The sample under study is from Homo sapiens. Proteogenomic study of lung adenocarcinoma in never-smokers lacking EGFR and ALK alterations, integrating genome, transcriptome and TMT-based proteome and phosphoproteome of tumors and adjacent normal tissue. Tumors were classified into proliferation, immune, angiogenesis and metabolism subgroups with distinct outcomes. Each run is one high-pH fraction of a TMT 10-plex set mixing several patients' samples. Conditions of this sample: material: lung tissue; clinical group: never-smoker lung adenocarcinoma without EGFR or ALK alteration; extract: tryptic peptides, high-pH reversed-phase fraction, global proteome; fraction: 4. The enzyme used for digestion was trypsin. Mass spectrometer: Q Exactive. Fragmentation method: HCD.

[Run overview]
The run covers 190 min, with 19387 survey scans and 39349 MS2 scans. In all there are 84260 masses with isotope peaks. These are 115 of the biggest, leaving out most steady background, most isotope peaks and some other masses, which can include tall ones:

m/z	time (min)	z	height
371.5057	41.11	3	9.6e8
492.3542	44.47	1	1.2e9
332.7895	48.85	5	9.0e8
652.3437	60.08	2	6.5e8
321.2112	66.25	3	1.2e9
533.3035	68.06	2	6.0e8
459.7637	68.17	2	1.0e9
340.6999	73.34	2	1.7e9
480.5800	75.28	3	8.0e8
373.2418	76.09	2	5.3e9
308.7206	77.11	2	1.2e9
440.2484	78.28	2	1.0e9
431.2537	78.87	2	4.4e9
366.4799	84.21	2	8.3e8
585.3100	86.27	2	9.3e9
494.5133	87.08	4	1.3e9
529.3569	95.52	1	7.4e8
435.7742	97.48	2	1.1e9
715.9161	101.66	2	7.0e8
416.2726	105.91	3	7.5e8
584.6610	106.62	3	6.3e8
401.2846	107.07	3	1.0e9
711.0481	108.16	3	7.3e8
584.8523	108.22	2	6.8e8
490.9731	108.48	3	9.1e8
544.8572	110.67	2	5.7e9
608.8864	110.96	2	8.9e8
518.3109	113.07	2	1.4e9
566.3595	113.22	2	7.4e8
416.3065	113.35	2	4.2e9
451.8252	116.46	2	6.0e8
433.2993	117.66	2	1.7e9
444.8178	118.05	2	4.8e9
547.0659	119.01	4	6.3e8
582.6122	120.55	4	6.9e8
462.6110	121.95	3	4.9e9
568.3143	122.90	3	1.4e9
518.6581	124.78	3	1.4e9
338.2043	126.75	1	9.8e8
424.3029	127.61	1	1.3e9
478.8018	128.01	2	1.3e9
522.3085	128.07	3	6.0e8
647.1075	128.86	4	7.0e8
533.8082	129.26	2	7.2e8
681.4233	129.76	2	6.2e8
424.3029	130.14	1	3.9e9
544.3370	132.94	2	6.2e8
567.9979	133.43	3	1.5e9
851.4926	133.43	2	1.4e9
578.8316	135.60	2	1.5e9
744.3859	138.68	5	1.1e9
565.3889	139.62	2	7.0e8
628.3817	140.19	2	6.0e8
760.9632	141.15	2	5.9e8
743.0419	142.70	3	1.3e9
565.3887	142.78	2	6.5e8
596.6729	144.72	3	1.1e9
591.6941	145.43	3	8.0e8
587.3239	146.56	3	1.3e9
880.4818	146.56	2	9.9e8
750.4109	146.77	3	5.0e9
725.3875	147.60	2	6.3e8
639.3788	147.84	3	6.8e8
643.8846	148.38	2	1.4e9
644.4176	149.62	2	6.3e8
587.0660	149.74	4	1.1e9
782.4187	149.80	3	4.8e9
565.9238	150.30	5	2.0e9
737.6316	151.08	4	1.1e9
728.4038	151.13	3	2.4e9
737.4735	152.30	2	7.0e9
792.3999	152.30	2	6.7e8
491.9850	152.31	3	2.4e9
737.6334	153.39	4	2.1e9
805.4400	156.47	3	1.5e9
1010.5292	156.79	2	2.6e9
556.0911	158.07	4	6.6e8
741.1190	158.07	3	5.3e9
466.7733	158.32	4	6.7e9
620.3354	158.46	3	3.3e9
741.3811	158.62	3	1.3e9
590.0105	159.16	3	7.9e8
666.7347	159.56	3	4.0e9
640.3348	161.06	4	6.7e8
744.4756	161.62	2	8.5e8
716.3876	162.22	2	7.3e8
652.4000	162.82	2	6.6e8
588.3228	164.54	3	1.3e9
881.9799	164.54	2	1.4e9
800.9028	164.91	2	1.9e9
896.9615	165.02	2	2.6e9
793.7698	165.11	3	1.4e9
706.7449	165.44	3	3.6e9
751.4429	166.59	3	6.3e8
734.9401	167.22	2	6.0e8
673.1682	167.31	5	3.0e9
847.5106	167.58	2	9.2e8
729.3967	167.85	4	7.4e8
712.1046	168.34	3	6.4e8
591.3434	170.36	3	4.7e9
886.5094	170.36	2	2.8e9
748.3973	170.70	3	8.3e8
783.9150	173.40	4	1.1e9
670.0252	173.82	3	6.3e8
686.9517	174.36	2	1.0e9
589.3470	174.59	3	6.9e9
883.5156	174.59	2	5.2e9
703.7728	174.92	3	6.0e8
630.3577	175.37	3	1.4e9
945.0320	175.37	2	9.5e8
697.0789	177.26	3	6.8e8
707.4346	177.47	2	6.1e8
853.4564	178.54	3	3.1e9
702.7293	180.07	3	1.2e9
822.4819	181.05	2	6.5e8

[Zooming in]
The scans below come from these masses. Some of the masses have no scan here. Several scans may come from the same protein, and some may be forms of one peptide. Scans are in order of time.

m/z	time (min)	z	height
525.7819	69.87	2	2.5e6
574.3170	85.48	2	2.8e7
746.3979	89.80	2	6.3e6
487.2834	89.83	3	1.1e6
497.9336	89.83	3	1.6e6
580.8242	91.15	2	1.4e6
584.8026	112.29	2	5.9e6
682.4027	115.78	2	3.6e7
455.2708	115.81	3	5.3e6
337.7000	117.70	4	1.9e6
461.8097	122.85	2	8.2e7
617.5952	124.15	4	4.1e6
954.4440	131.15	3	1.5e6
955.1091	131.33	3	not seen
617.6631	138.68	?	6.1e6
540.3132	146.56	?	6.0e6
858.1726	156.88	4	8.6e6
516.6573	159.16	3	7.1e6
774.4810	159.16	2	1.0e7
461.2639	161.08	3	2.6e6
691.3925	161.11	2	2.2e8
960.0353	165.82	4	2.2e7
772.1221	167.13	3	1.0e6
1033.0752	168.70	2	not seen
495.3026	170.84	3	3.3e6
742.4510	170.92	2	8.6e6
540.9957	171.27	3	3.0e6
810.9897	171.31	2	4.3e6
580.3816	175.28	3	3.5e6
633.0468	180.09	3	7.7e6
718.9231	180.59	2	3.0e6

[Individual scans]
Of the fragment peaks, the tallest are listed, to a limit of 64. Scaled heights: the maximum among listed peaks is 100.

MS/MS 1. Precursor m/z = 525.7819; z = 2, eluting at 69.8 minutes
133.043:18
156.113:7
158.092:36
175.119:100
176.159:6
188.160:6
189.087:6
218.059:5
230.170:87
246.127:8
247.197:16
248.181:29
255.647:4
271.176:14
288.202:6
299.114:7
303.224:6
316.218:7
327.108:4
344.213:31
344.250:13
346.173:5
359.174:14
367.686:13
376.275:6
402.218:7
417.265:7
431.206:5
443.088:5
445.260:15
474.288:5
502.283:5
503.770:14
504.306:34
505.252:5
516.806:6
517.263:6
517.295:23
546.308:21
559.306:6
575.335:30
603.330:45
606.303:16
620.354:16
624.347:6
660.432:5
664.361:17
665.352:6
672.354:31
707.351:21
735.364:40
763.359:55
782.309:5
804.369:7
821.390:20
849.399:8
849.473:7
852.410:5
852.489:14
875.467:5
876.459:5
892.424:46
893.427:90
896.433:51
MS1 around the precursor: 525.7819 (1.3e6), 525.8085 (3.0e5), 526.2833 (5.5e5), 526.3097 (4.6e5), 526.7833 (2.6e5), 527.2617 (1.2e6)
Matches:
1. (tmt)-NTTGC(cam)LR (0.99)
Source protein: Plakophilin-4 (PKP4, Q99569)
Marked peaks: C(cam) immonium (133.043); y1-NH3 (158.092); y1 (175.119); tag ion (230.170); y2-NH3 (271.176); y2 (288.202); a1 (316.218); b1 (344.213); a2 (417.265); y3-NH3 (431.206); b2 (445.260); y4 (505.252); prec-NH3++ (517.263); b3 (546.308); a4 (575.335); b4 (603.330); y5 (606.303); y6 (707.351); a5 (735.364); b5 (763.359)

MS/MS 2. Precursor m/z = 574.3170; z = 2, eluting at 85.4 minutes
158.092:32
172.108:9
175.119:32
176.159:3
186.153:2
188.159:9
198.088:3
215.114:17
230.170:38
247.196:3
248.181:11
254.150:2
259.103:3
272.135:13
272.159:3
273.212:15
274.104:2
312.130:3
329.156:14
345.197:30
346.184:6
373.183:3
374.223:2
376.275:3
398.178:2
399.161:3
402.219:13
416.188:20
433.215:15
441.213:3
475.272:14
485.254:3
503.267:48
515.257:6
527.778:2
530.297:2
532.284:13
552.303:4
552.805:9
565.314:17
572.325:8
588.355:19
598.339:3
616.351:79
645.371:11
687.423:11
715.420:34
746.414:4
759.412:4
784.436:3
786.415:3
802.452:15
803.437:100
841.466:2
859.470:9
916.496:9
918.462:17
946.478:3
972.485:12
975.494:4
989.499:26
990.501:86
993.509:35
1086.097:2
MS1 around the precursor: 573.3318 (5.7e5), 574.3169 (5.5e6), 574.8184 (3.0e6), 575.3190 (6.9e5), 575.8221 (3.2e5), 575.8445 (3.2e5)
Matches:
1. (tmt)-DGTLVSGGGR (0.99)
Source protein: Echinoderm microtubule-associated protein-like 2 (EML2, O95834)
Marked peaks: y1-NH3 (158.092); y1 (175.119); y2-NH3 (215.114); tag ion (230.170); internal GTL-H2O (254.150); internal SGGG (259.103); y3-NH3 (272.135); internal GTL (272.159); y4-NH3 (329.156); b1 (345.197); y4 (346.184); a2 (374.223); b2 (402.219); y5-NH3 (416.188); y5 (433.215); a3 (475.272); b3-H2O (485.254); b3 (503.267); y6-NH3 (515.257); y6 (532.284); prec-H2O++ (565.314); a4 (588.355); b4-H2O (598.339); b4 (616.351); y7 (645.371); a5 (687.423); b5 (715.420); y8 (746.414); b6-H2O (784.436); y9-NH3 (786.415); b6 (802.452); y9 (803.437); b7-H2O (841.466); b7 (859.470); b8 (916.496)

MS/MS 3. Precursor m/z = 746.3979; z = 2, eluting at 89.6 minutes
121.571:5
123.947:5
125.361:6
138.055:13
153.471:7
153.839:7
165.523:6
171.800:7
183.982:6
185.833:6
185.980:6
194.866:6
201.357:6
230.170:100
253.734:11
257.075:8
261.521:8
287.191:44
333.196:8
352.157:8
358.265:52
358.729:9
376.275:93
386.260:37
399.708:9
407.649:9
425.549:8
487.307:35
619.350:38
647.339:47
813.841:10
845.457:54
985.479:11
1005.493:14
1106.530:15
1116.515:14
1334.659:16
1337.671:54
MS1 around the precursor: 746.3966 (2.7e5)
Matches:
1. (tmt)-GVTC(cam)PEQDK(tmt) (0.99)
Source protein: Myeloperoxidase (MPO, P05164)
Marked peaks: tag ion (230.170); b1 (287.191); a2 (358.265); y1 (376.275); b2 (386.260); b3 (487.307); b4 (647.339); y5 (845.457); y6 (1005.493); y7 (1106.530); b8 (1116.515)

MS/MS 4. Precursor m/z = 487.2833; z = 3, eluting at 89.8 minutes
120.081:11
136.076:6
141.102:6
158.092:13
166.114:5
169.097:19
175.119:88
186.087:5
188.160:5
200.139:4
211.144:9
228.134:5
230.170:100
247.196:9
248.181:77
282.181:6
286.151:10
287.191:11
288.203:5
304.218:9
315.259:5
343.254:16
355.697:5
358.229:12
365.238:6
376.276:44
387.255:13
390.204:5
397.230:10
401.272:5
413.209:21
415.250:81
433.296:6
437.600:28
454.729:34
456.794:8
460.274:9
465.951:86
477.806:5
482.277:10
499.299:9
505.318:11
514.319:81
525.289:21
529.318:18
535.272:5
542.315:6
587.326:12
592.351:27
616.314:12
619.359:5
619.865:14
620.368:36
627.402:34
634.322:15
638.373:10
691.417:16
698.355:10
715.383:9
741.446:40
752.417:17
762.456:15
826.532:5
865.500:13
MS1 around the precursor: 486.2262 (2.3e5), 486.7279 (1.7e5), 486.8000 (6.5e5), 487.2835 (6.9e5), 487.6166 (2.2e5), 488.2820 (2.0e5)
Matches:
1. (tmt)-GQVLNIQM(ox)RR (0.90)
Source protein: Lupus La protein (SSB, P05455)
Marked peaks: y1-NH3 (158.092); y2++ (166.114); y1 (175.119); tag ion (230.170); b1 (287.191); a2 (387.255); b2 (415.250); prec-CH4SO+++ (465.951); b3 (514.319); y4-CH4SO (542.315); y9++ (587.326); b4 (627.402); b5 (741.446)

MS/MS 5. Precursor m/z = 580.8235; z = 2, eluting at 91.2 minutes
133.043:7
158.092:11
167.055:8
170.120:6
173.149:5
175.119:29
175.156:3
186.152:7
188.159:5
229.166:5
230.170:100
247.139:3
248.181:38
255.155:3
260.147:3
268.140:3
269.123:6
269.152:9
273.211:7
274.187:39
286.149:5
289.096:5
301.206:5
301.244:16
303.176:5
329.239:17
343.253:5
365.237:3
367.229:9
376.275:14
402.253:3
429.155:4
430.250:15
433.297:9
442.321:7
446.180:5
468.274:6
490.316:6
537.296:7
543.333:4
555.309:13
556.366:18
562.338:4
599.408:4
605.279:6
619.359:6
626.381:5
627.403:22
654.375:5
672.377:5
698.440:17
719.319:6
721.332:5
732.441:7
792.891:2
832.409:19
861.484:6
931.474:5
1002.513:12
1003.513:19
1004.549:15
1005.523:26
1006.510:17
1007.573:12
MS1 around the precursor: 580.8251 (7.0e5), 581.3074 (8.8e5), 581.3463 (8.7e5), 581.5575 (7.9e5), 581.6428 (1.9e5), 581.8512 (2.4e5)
Matches:
1. (tmt)-VLNAAC(cam)QR (0.99)
Source protein: Proprotein convertase subtilisin/kexin type 9 (PCSK9, Q8NBP7)
Marked peaks: C(cam) immonium (133.043); y1-NH3 (158.092); y1 (175.119); tag ion (230.170); y2-NH3 (286.149); a1 (301.244); y2 (303.176); b1 (329.239); b2 (442.321); y3-NH3 (446.180); b3 (556.366); a4 (599.408); y5 (605.279); b4 (627.403); b5 (698.440); y6 (719.319); y7 (832.409)

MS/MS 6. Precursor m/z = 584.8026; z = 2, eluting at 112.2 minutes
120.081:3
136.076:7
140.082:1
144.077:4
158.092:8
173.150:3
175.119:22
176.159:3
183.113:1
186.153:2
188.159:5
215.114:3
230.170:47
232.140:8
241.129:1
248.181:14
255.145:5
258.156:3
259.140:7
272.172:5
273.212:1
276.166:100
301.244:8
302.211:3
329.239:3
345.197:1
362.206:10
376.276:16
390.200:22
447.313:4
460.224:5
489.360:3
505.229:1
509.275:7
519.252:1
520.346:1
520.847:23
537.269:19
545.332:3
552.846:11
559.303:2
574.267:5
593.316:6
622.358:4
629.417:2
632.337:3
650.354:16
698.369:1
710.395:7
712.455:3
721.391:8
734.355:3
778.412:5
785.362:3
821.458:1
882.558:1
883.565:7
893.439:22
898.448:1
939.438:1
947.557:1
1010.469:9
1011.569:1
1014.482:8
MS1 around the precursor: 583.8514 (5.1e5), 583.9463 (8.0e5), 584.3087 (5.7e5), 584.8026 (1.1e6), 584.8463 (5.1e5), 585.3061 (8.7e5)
Matches:
1. (tmt)-C(cam)FLAGDTR (0.99)
Source protein: Myeloperoxidase (MPO, P05164) (or a close relative)
Marked peaks: F immonium (120.081); y1-NH3 (158.092); y1 (175.119); tag ion (230.170); y2-H2O (258.156); y2-NH3 (259.140); y2 (276.166); a1 (362.206); b1 (390.200); a2 (509.275); y5 (519.252); b2 (537.269); a3 (622.358); y6 (632.337); b3 (650.354); b4 (721.391); b5 (778.412); b6 (893.439)

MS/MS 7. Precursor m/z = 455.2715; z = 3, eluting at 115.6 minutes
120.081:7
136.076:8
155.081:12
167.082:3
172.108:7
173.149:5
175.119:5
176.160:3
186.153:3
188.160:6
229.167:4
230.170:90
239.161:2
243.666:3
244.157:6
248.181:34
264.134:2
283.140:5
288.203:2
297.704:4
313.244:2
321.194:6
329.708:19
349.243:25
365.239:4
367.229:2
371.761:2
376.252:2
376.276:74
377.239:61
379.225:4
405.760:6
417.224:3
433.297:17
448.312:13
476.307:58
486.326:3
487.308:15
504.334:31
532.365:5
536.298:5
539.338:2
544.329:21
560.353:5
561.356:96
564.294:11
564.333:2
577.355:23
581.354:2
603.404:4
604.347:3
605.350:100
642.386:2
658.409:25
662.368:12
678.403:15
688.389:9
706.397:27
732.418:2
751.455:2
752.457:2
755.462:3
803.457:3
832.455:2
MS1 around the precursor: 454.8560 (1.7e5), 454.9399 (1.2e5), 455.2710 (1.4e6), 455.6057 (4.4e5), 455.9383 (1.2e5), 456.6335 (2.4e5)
Matches:
1. (tmt)-FVETPGQK(tmt) (0.99)
Source protein: Lupus La protein (SSB, P05455)
Marked peaks: F immonium (120.081); internal PG (155.081); tag ion (230.170); y2-NH3++ (244.157); internal PGQ (283.140); y4-NH3++ (321.194); y4++ (329.708); a1 (349.243); y1 (376.276); b1 (377.239); a2 (448.312); b2 (476.307); y2-H2O (486.326); y2-NH3 (487.308); y2 (504.334); y3-NH3 (544.329); y3 (561.356); a3 (577.355); b3 (605.350); y4 (658.409); a4 (678.403); b4-H2O (688.389); b4 (706.397); b5 (803.457)

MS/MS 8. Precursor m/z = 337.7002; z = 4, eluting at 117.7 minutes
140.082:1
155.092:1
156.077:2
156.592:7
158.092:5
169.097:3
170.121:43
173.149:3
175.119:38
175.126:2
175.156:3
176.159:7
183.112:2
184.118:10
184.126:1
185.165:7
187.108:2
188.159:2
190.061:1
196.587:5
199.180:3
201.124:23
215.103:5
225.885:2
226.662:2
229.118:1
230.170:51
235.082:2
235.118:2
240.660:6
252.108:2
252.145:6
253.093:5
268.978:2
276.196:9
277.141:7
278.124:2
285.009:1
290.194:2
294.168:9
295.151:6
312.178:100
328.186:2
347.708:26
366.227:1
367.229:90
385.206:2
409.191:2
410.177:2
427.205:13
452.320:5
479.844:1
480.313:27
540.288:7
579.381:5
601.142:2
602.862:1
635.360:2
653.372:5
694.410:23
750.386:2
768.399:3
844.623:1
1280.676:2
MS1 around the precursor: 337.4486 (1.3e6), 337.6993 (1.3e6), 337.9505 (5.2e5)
Matches:
1. (tmt)-HLVDLLDHR via the M+1 peak (0.99)
Source protein: Plakophilin-4 (PKP4, Q99569)
Marked peaks: y2++ (156.592); y1-NH3 (158.092); y1 (175.119); b1++ (184.118); internal VD-CO (187.108); internal DL-CO (201.124); internal VD (215.103); internal DL (229.118); tag ion (230.170); b2++ (240.660); internal DH (253.093); b3++ (290.194); y2-H2O (294.168); y2-NH3 (295.151); y2 (312.178); internal LVD (328.186); b4++ (347.708); b1 (367.229); y3-H2O (409.191); y3-NH3 (410.177); y3 (427.205); a2 (452.320); b2 (480.313); y4 (540.288); b3 (579.381); y5-H2O (635.360); y5 (653.372); b4 (694.410); y6-H2O (750.386); y6 (768.399)

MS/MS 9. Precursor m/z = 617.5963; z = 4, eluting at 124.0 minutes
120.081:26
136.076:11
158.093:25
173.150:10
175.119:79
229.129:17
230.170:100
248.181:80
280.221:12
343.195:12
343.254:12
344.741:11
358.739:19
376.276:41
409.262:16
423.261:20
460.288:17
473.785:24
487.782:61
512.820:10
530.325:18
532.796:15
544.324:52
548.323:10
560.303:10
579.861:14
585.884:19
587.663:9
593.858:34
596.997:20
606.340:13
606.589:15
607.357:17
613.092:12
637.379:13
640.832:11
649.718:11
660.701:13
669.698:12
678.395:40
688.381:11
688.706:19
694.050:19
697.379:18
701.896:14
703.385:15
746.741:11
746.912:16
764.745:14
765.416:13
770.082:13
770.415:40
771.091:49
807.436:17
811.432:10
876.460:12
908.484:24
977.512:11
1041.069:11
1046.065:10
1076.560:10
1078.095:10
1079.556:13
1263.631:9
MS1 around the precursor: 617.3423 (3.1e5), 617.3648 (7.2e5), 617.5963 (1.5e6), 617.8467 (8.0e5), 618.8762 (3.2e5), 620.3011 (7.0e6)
Matches:
1. (tmt)-K(tmt)EEELVSERTEAFTIAR via the M+1 peak (0.99)
Source protein: ATP-binding cassette sub-family D member 1 (ABCD1, P33897)
Marked peaks: F immonium (120.081); y1-NH3 (158.093); y1 (175.119); y2-NH3 (229.129); tag ion (230.170); b2++ (358.739); b3++ (423.261); y4 (460.288); b4++ (487.782); y9++ (532.796); b5++ (544.324); b6++ (593.858); b11+++ (596.997); y5 (607.357); prec-NH3++++ (613.092); b7++ (637.379); y11++ (640.832); b13+++ (669.698); y6 (678.395); b8++ (701.896); b14+++ (703.385); y13++ (746.912); y7 (807.436); y14++ (811.432); y8 (908.484); y11-NH3 (1263.631)

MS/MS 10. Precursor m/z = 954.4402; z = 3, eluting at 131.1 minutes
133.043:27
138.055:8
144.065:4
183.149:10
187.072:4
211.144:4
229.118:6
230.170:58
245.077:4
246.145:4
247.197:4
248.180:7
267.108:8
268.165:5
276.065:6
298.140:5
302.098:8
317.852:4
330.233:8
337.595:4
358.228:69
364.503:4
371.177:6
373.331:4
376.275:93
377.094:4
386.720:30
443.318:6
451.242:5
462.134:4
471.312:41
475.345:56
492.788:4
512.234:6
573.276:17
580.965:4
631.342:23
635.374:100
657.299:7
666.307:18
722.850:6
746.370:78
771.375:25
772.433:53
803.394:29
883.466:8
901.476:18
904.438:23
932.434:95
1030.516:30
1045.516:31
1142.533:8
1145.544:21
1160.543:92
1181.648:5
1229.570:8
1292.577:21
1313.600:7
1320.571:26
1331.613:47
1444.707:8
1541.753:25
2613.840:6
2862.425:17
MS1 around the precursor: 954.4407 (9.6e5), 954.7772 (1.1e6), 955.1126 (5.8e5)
Matches:
1. (tmt)-QLC(cam)DGELDC(cam)PLGEDEEHC(cam)VK(tmt) (0.99)
Source protein: Transmembrane protease serine 4 (TMPRSS4, Q9NRS4)
Marked peaks: C(cam) immonium (133.043); internal PL-CO (183.149); internal GE (187.072); internal PL (211.144); internal LD (229.118); tag ion (230.170); internal ED (245.077); internal EH (267.108); internal PLG (268.165); internal C(cam)D (276.065); internal DGE (302.098); a1 (330.233); b1 (358.228); internal C(cam)PL (371.177); y1 (376.275); y4++ (386.720); a2 (443.318); y5++ (451.242); b2 (471.312); y2 (475.345); internal PLGED (512.234); y7++ (573.276); b3 (631.342); y3 (635.374); y9-H2O++ (657.299); y9++ (666.307); y10++ (722.850); b4 (746.370); y11++ (771.375); y4 (772.433); b5 (803.394); y5-H2O (883.466); y5 (901.476); a6 (904.438); b6 (932.434); y6 (1030.516); b7 (1045.516); b8-H2O (1142.533); y7 (1145.544); b8 (1160.543); a9 (1292.577); y9-H2O (1313.600); b9 (1320.571); y9 (1331.613); y11 (1541.753)

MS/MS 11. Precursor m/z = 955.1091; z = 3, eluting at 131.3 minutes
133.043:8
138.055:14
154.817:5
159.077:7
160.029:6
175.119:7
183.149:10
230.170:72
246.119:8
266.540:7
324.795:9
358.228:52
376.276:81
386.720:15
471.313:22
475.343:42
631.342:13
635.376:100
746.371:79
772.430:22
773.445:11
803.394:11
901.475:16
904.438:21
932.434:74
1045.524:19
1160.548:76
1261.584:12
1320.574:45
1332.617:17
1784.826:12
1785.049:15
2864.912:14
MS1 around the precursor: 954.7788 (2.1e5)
Matches:
1. (tmt)-QLC(cam)DGELDC(cam)PLGEDEEHC(cam)VK(tmt) via the M+2 peak (0.99)
Source protein: Transmembrane protease serine 4 (TMPRSS4, Q9NRS4)
Marked peaks: C(cam) immonium (133.043); tag ion (230.170); b1 (358.228); y1 (376.276); y4++ (386.720); b2 (471.313); y2 (475.343); b3 (631.342); y3 (635.376); b4 (746.371); y4 (772.430); b5 (803.394); y5 (901.475); a6 (904.438); b6 (932.434); b7 (1045.524); b8 (1160.548); b9 (1320.574)

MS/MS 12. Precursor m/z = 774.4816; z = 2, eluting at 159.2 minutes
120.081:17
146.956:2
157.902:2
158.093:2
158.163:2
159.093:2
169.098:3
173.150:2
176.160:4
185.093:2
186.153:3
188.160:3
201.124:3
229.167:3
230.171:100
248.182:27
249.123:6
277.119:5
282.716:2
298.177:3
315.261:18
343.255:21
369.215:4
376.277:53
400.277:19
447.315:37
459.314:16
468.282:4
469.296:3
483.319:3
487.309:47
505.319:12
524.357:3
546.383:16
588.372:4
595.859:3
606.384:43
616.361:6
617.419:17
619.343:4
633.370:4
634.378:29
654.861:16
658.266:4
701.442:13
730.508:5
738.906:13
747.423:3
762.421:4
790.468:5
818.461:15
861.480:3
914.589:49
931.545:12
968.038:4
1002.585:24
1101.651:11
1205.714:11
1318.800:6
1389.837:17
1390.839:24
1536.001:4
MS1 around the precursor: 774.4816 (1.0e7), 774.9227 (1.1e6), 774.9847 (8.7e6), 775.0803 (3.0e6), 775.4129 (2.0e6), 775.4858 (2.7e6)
Matches:
1. (tmt)-LGSFPSLAVAK(tmt) (0.99)
Source protein: Transmembrane protease serine 4 (TMPRSS4, Q9NRS4)
Marked peaks: F immonium (120.081); internal PS (185.093); internal SL (201.124); tag ion (230.171); internal PSL (298.177); a1 (315.261); b1 (343.255); internal PSLA (369.215); y1 (376.277); b2 (400.277); y2 (447.315); a3 (459.314); internal PSLAV (468.282); b3-H2O (469.296); b3 (487.309); y3 (546.383); a4 (606.384); b4-H2O (616.361); y4 (617.419); b4 (634.378); y5 (730.508); a6 (790.468); b6 (818.461); y7 (914.589); b7 (931.545); b8 (1002.585); b9 (1101.651); y10 (1205.714)

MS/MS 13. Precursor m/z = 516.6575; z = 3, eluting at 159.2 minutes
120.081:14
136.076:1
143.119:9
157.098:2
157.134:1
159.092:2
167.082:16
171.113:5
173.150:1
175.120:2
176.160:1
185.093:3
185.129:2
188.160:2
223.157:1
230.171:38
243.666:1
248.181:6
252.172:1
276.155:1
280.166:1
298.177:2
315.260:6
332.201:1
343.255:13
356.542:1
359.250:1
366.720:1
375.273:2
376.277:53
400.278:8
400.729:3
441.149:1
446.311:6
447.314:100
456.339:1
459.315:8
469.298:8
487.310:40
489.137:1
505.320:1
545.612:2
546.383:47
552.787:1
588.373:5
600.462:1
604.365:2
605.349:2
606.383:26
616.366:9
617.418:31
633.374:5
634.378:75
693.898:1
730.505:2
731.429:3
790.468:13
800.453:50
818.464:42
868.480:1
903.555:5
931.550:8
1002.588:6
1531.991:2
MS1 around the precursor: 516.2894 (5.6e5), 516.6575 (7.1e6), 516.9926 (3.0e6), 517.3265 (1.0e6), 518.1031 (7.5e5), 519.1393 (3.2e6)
The same neutral mass as scan 12, in a different charge state and at about the same time. Recurring here: that scan's b6, b7, b8, y1, y2, y3, y4 and y5.
Matches:
1. (tmt)-LGSFPSLAVAK(tmt) (0.99)
Source protein: Transmembrane protease serine 4 (TMPRSS4, Q9NRS4)
Marked peaks: F immonium (120.081); internal AV-CO (143.119); internal PS-CO (157.098); internal LA-CO (157.134); internal PS-H2O (167.082); internal AV (171.113); internal PS (185.093); internal LA (185.129); tag ion (230.171); internal PSL-H2O (280.166); internal PSL (298.177); a1 (315.260); b1 (343.255); y1-NH3 (359.250); y1 (376.277); b2 (400.278); y2 (447.314); a3 (459.315); b3-H2O (469.298); b3 (487.310); y3 (546.383); a4 (606.383); b4-H2O (616.366); y4 (617.418); b4 (634.378); y5 (730.505); b5 (731.429); a6 (790.468); b6-H2O (800.453); b6 (818.464); a7 (903.555); b7 (931.550); b8 (1002.588)

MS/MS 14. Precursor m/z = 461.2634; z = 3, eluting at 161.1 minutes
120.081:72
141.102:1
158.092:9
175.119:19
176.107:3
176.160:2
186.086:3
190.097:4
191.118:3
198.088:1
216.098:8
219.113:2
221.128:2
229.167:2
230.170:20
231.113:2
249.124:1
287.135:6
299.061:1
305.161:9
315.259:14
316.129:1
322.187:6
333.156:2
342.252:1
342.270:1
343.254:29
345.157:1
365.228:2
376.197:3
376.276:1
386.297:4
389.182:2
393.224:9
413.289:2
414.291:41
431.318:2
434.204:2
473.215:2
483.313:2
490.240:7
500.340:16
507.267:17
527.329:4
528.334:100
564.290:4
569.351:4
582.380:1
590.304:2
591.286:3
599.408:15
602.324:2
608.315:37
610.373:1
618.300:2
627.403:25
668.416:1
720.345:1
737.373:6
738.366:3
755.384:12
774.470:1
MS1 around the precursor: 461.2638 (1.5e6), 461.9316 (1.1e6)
Matches:
1. (tmt)-IANVFTNAFR (0.99)
Source protein: Myeloperoxidase (MPO, P05164)
Marked peaks: F immonium (120.081); y1-NH3 (158.092); y1 (175.119); internal AN (186.086); internal AF-CO (191.118); internal TN-H2O (198.088); internal TN (216.098); internal AF (219.113); internal FT-CO (221.128); tag ion (230.170); internal FT-H2O (231.113); internal FT (249.124); internal TNA (287.135); y2-NH3 (305.161); a1 (315.259); y2 (322.187); internal NAF (333.156); b1 (343.254); y3-NH3 (376.197); a2 (386.297); y3 (393.224); b2 (414.291); internal FTNA (434.204); y4-NH3 (490.240); a3 (500.340); y4 (507.267); b3 (528.334); y5-H2O (590.304); y5-NH3 (591.286); a4 (599.408); y5 (608.315); b4-NH3 (610.373); b4 (627.403); y6-H2O (737.373); y6 (755.384); b5 (774.470)

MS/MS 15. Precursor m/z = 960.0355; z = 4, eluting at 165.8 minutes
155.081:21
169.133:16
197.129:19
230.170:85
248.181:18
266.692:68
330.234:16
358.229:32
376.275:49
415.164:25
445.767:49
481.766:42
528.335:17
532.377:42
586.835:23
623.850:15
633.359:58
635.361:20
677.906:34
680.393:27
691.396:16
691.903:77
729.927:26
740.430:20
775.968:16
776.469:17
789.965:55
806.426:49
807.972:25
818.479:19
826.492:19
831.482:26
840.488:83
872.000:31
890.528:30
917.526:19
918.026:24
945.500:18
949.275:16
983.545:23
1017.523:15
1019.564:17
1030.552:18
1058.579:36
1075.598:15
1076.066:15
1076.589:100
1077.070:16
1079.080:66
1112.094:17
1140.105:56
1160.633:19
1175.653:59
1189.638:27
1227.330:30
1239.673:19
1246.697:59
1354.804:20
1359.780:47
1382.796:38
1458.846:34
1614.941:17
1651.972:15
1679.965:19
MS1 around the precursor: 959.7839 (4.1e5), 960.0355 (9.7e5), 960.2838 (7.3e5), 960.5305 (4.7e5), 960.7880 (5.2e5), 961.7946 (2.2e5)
Matches:
1. (tmt)-QGLYDRLPPLPVTPGMEGAGVVIAVGEGVSDRK(tmt) via the M+1 peak (0.99)
Source protein: Synaptic vesicle membrane protein VAT-1 homolog (VAT1, Q99536)
Marked peaks: internal PG (155.081); internal PV-CO (169.133); internal PV (197.129); tag ion (230.170); y2++ (266.692); a1 (330.234); b1 (358.229); y1 (376.275); internal PGME (415.164); y6++ (445.767); b6++ (481.766); b3 (528.335); y2 (532.377); b8++ (586.835); y10++ (623.850); b9++ (635.361); y11++ (680.393); b4 (691.396); b10++ (691.903); y12++ (729.927); b11++ (740.430); b12++ (789.965); b5 (806.426); y14++ (807.972); b13-H2O++ (831.482); b13++ (840.488); y16++ (872.000); y6 (890.528); b15++ (917.526); b15++ isotope (918.026); b6-NH3 (945.500); y7 (1019.564); y19++ (1030.552); b7-NH3 (1058.579); y8 (1076.589); y20++ (1079.080); b20++ (1140.105); y9 (1175.653); b21++ (1189.638); y10 (1246.697); a10 (1354.804); y11 (1359.780); b10 (1382.796); y12 (1458.846); y14 (1614.941); a13 (1651.972); b13 (1679.965)

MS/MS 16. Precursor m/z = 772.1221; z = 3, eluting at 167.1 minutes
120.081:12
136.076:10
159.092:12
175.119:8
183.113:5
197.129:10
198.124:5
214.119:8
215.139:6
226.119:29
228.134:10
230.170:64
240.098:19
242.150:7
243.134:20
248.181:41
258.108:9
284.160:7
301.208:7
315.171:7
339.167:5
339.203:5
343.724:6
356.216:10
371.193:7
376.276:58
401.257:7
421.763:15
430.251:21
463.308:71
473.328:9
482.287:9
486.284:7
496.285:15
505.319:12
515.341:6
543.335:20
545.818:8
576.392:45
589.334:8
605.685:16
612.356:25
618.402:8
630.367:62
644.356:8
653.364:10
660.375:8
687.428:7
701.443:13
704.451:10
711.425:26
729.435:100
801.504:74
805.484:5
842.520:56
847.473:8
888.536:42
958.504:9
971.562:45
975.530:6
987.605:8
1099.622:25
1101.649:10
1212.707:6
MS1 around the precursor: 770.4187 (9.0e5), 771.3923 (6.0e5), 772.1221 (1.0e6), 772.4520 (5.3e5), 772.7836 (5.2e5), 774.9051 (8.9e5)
Matches:
1. (tmt)-AELSVLEQLNVSPQISK(tmt) via the M+1 peak (0.99)
Source protein: tRNA (guanine(37)-N(1))-methyltransferase (TRMT5, Q32P41)
Marked peaks: internal PQ-CO (198.124); internal NV (214.119); internal EL-CO (215.139); internal PQ (226.119); internal LN (228.134); tag ion (230.170); internal EQ-H2O (240.098); internal QL (242.150); internal EL (243.134); internal EQ (258.108); internal VSP (284.160); b1 (301.208); internal PQI (339.203); y4-H2O++ (343.724); internal LEQ (371.193); y1 (376.276); y5++ (401.257); b2 (430.251); y2 (463.308); a3 (515.341); b3 (543.335); y3 (576.392); b4-H2O (612.356); b4 (630.367); y4-NH3 (687.428); a5 (701.443); y4 (704.451); b5-H2O (711.425); b5 (729.435); y5 (801.504); b6 (842.520); y6 (888.536); b7 (971.562); y7 (987.605); b8 (1099.622); y8 (1101.649); b9 (1212.707)

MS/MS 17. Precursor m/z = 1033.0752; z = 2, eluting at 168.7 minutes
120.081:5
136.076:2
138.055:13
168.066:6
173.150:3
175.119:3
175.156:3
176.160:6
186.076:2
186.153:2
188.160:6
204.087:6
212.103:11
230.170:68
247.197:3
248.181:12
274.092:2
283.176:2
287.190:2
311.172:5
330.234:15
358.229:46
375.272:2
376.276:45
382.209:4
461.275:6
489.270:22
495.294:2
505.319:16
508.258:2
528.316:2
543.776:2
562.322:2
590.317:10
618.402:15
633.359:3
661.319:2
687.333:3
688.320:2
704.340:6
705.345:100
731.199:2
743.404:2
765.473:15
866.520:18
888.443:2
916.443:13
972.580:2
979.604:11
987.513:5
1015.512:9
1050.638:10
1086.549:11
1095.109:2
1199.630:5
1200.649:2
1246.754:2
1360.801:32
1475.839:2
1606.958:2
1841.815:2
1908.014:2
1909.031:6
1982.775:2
Matches:
1. (tmt)-QMTDPNVALTFLEK(tmt) (0.99)
Source protein: 26S proteasome non-ATPase regulatory subunit 13 (PSMD13, Q9UNM6)
Marked peaks: F immonium (120.081); internal PN (212.103); tag ion (230.170); internal PNV (311.172); a1 (330.234); b1 (358.229); y1 (376.276); internal PNVA (382.209); a2 (461.275); b2 (489.270); internal PNVAL (495.294); y2 (505.319); a3 (562.322); b3 (590.317); y3 (618.402); b4-H2O (687.333); b4-NH3 (688.320); b4 (705.345); y4 (765.473); y5 (866.520); a6 (888.443); b6 (916.443); y6 (979.604); a7 (987.513); b7 (1015.512); y7 (1050.638); b8 (1086.549); b9 (1199.630); y10 (1360.801); y11 (1475.839)

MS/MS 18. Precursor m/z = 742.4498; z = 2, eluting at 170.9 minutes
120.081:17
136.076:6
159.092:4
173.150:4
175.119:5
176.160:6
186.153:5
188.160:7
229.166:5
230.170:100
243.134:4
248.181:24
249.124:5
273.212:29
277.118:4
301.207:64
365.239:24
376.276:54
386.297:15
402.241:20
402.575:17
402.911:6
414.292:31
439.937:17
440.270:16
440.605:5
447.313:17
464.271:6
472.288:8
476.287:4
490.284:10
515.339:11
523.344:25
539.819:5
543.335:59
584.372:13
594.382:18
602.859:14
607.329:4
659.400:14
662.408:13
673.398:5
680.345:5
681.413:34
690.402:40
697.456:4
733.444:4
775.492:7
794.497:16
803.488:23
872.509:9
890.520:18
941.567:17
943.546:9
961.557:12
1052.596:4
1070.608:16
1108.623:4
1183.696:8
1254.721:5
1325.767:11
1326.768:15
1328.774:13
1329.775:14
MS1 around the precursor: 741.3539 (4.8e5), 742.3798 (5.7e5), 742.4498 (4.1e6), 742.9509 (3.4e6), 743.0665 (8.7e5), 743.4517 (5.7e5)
Matches:
1. (tmt)-AIEFLSAFK(tmt) (0.99)
Source protein: tRNA (guanine(37)-N(1))-methyltransferase (TRMT5, Q32P41)
Marked peaks: F immonium (120.081); tag ion (230.170); internal IE (243.134); internal EF-CO (249.124); a1 (273.212); internal EF (277.118); b1 (301.207); y1 (376.276); a2 (386.297); b2 (414.292); a3 (515.339); y2 (523.344); b3 (543.335); y3 (594.382); a4 (662.408); y4 (681.413); b4 (690.402); prec-H2O++ (733.444); a5 (775.492); y5 (794.497); b5 (803.488); b6-H2O (872.509); b6 (890.520); y6 (941.567); b7-H2O (943.546); b7 (961.557); y7-H2O (1052.596); y7 (1070.608); b8 (1108.623); y8 (1183.696)

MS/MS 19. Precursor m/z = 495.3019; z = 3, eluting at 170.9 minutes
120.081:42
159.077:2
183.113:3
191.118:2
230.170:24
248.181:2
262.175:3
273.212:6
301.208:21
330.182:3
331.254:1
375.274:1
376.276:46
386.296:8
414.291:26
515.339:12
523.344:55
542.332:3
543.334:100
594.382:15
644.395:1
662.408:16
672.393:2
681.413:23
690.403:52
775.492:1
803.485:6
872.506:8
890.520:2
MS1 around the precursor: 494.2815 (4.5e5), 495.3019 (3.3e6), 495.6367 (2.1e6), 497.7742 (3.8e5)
The same neutral mass as scan 18, in a different charge state and at about the same time. Shared peaks include that scan's b3, b4, b5, b6, y1, y2, y3 and y4.
Matches:
1. (tmt)-AIEFLSAFK(tmt) (0.99)
Source protein: tRNA (guanine(37)-N(1))-methyltransferase (TRMT5, Q32P41)
Marked peaks: F immonium (120.081); internal SA (159.077); tag ion (230.170); y2++ (262.175); a1 (273.212); b1 (301.208); y1 (376.276); a2 (386.296); b2 (414.291); a3 (515.339); y2 (523.344); b3 (543.334); y3 (594.382); a4 (662.408); b4-H2O (672.393); y4 (681.413); b4 (690.403); a5 (775.492); b5 (803.485); b6-H2O (872.506); b6 (890.520)

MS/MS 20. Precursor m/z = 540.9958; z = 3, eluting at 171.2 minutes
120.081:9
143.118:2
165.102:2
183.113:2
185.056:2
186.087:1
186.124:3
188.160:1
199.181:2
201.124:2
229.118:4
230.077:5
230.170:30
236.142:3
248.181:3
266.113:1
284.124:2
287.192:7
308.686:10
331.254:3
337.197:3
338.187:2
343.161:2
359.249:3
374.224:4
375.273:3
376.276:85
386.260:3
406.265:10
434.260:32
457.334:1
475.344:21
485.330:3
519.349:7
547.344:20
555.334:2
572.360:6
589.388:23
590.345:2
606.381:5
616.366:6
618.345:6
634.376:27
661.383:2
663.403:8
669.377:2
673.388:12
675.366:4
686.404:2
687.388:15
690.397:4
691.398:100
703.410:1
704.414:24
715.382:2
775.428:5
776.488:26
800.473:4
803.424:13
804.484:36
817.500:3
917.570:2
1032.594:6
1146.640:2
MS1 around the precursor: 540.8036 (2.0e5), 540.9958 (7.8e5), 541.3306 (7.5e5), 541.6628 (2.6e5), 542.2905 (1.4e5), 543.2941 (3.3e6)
Matches:
1. (tmt)-GFLSGLLDNVK(tmt) (0.99)
Source protein: Mitochondrial import inner membrane translocase subunit TIM44 (TIMM44, O43615)
Marked peaks: F immonium (120.081); internal LS-H2O (183.113); internal LS (201.124); internal LD (229.118); internal DN (230.077); tag ion (230.170); b1 (287.192); internal LDN (343.161); y1-NH3 (359.249); y1 (376.276); a2 (406.265); b2 (434.260); y2-H2O (457.334); y2 (475.344); a3 (519.349); b3 (547.344); y3-NH3 (572.360); y3 (589.388); a4 (606.381); b4-H2O (616.366); b4 (634.376); a5 (663.403); b5-H2O (673.388); y4-H2O (686.404); y4-NH3 (687.388); b5 (691.398); y4 (704.414); a6 (776.488); y5-NH3 (800.473); b6 (804.484); y5 (817.500); b7 (917.570); b8 (1032.594); b9 (1146.640)

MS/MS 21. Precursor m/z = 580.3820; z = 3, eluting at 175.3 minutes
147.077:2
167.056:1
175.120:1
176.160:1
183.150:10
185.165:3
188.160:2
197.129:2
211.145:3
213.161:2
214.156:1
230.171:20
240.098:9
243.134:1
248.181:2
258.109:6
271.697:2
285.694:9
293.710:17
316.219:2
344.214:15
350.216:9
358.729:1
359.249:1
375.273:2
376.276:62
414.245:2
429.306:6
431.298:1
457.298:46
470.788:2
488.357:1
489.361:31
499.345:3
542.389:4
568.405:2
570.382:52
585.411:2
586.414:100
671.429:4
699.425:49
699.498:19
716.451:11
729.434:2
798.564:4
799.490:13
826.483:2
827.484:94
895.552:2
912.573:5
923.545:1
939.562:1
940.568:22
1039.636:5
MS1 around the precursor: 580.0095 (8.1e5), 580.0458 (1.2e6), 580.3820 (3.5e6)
Matches:
1. (tmt)-NLLEQIVLPLK(tmt) via the M+1 peak (0.99)
Source protein: Metastasis-associated in colon cancer protein 1 (MACC1, Q6ZN28)
Marked peaks: internal LP-CO (183.150); internal IV-CO (185.165); internal LP (211.145); internal IV (213.161); tag ion (230.171); internal EQ-H2O (240.098); internal LE (243.134); internal EQ (258.109); y3++ (293.710); a1 (316.219); b1 (344.214); y1-NH3 (359.249); y1 (376.276); a2 (429.306); b2 (457.298); y2 (489.361); a3 (542.389); y3-H2O (568.405); b3 (570.382); y3 (586.414); a4 (671.429); b4 (699.425); y4 (699.498); y5 (798.564); a5 (799.490); b5 (827.484); a6 (912.573); b6-NH3 (923.545); b6 (940.568); b7 (1039.636)

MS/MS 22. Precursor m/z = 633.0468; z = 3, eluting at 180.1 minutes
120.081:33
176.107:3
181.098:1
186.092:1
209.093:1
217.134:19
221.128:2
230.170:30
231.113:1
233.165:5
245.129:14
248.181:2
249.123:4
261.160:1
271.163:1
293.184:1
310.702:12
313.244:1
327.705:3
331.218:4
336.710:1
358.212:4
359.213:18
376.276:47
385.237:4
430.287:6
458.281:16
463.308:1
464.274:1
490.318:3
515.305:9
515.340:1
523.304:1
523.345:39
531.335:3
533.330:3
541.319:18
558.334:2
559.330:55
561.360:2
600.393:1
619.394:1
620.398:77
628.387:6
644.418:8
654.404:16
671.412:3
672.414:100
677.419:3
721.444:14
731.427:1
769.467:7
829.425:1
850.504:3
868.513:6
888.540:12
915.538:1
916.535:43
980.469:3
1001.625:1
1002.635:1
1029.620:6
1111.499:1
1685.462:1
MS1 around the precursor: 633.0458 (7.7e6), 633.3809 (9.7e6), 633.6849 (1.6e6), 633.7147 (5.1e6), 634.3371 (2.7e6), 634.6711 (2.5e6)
Matches:
1. (tmt)-EVTLPFLFTPFK(tmt) (0.99)
Source protein: GPI ethanolamine phosphate transferase 1 (PIGN, O95427)
Marked peaks: F immonium (120.081); internal PF-CO (217.134); internal FT-CO (221.128); tag ion (230.170); internal FT-H2O (231.113); internal FL-CO (233.165); internal PF (245.129); internal FT (249.123); internal FL (261.160); y3++ (310.702); a1 (331.218); internal LPF (358.212); b1 (359.213); y1 (376.276); a2 (430.287); b2 (458.281); y2 (523.345); a3 (531.335); b3-H2O (541.319); b3 (559.330); y3 (620.398); a4 (644.418); b4-H2O (654.404); b4 (672.414); y4 (721.444); b5 (769.467); y5-H2O (850.504); y5 (868.513); a6 (888.540); b6 (916.535); a7 (1001.625); a7 isotope (1002.635); b7 (1029.620)

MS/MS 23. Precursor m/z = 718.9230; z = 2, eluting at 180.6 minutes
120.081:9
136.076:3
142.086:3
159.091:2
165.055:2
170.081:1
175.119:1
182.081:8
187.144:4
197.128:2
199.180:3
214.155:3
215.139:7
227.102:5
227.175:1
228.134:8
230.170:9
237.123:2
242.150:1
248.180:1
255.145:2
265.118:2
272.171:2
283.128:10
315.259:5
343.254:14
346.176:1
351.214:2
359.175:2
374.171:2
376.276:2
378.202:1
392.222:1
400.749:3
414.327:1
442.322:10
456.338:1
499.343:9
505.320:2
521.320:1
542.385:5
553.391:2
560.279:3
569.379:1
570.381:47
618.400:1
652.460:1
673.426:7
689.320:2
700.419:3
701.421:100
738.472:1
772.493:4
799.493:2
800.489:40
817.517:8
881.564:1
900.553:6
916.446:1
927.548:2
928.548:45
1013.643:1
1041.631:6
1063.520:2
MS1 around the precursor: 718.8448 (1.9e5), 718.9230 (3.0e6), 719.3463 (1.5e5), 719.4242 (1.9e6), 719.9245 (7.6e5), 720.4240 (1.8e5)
Matches:
1. (tmt)-IVGAMVQIITY (0.99)
Source protein: Myeloperoxidase (MPO, P05164)
Marked peaks: Y immonium (136.076); y1 (182.081); internal IT-CO (187.144); internal IT-H2O (197.128); internal II-CO (199.180); internal QI-CO (214.155); internal IT (215.139); internal II (227.175); internal VQ (228.134); tag ion (230.170); internal QI (242.150); y2-H2O (265.118); y2 (283.128); a1 (315.259); b1 (343.254); internal MVQ (359.175); y3-H2O (378.202); a2 (414.327); b2 (442.322); b3 (499.343); a4 (542.385); b4 (570.381); a5 (673.426); b5 (701.421); a6 (772.493); b6 (800.489); a7 (900.553); b7 (928.548); a8 (1013.643); b8 (1041.631)

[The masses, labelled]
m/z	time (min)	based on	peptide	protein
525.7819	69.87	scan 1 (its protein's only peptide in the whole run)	(tmt)-NTTGC(cam)LR	PKP4 (rests on one peptide)
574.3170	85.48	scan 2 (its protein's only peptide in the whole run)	(tmt)-DGTLVSGGGR	EML2 (rests on one peptide)
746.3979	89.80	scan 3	(tmt)-GVTC(cam)PEQDK(tmt)	MPO
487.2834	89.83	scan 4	(tmt)-GQVLNIQM(ox)RR	SSB
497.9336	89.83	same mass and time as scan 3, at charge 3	(tmt)-GVTC(cam)PEQDK(tmt)	MPO
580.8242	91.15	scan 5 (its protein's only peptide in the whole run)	(tmt)-VLNAAC(cam)QR	PCSK9 (rests on one peptide)
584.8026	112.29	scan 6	(tmt)-C(cam)FLAGDTR	MPO (or a close relative)
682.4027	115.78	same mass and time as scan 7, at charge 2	(tmt)-FVETPGQK(tmt)	SSB
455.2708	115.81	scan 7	(tmt)-FVETPGQK(tmt)	SSB
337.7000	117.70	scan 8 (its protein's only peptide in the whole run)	(tmt)-HLVDLLDHR via the M+1 peak	PKP4 (rests on one peptide)
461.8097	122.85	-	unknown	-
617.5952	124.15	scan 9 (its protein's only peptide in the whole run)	(tmt)-K(tmt)EEELVSERTEAFTIAR via the M+1 peak	ABCD1 (rests on one peptide)
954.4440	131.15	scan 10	(tmt)-QLC(cam)DGELDC(cam)PLGEDEEHC(cam)VK(tmt)	TMPRSS4
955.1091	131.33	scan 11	(tmt)-QLC(cam)DGELDC(cam)PLGEDEEHC(cam)VK(tmt) via the M+2 peak	TMPRSS4
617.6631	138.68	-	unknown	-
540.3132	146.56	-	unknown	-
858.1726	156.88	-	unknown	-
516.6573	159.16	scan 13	(tmt)-LGSFPSLAVAK(tmt)	TMPRSS4
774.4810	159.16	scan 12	(tmt)-LGSFPSLAVAK(tmt)	TMPRSS4
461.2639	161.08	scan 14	(tmt)-IANVFTNAFR	MPO
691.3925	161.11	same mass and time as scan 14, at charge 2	(tmt)-IANVFTNAFR	MPO
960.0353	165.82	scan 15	(tmt)-QGLYDRLPPLPVTPGMEGAGVVIAVGEGVSDRK(tmt) via the M+1 peak	VAT1
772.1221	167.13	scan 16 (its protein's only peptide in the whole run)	(tmt)-AELSVLEQLNVSPQISK(tmt) via the M+1 peak	TRMT5 (rests on one peptide)
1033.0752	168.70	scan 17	(tmt)-QMTDPNVALTFLEK(tmt)	PSMD13
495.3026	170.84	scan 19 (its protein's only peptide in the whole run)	(tmt)-AIEFLSAFK(tmt)	TRMT5 (rests on one peptide)
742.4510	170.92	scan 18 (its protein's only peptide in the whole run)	(tmt)-AIEFLSAFK(tmt)	TRMT5 (rests on one peptide)
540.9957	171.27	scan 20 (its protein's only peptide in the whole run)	(tmt)-GFLSGLLDNVK(tmt)	TIMM44 (rests on one peptide)
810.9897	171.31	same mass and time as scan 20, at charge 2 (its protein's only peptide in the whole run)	(tmt)-GFLSGLLDNVK(tmt)	TIMM44 (rests on one peptide)
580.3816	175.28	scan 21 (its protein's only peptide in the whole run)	(tmt)-NLLEQIVLPLK(tmt) via the M+1 peak	MACC1 (rests on one peptide)
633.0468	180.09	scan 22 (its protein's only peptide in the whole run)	(tmt)-EVTLPFLFTPFK(tmt)	PIGN (rests on one peptide)
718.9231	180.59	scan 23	(tmt)-IVGAMVQIITY	MPO

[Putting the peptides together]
- Scans 1 and 8: 2 peptides of Plakophilin-4 (PKP4, Q99569). These scans cover residues 574-582 and 692-698 of its 1192 residues.
- Scans 3, 6, 14 and 23: 4 peptides of Myeloperoxidase (MPO, P05164). These scans cover residues 164-172, 398-405, 449-459 and 490-499 of its 745 residues. 1 of the peptides could also come from a close relative.
- Scans 4 and 7: 2 peptides of Lupus La protein (SSB, P05455). These scans cover residues 135-144 and 167-174 of its 408 residues.
- Scans 10, 11, 12 and 13: 2 peptides of Transmembrane protease serine 4 (TMPRSS4, Q9NRS4). These scans cover residues 75-94 and 265-275 of its 437 residues.
- Scans 16, 18 and 19: 2 peptides of tRNA (guanine(37)-N(1))-methyltransferase (TRMT5, Q32P41). These scans cover residues 154-170 and 392-400 of its 509 residues.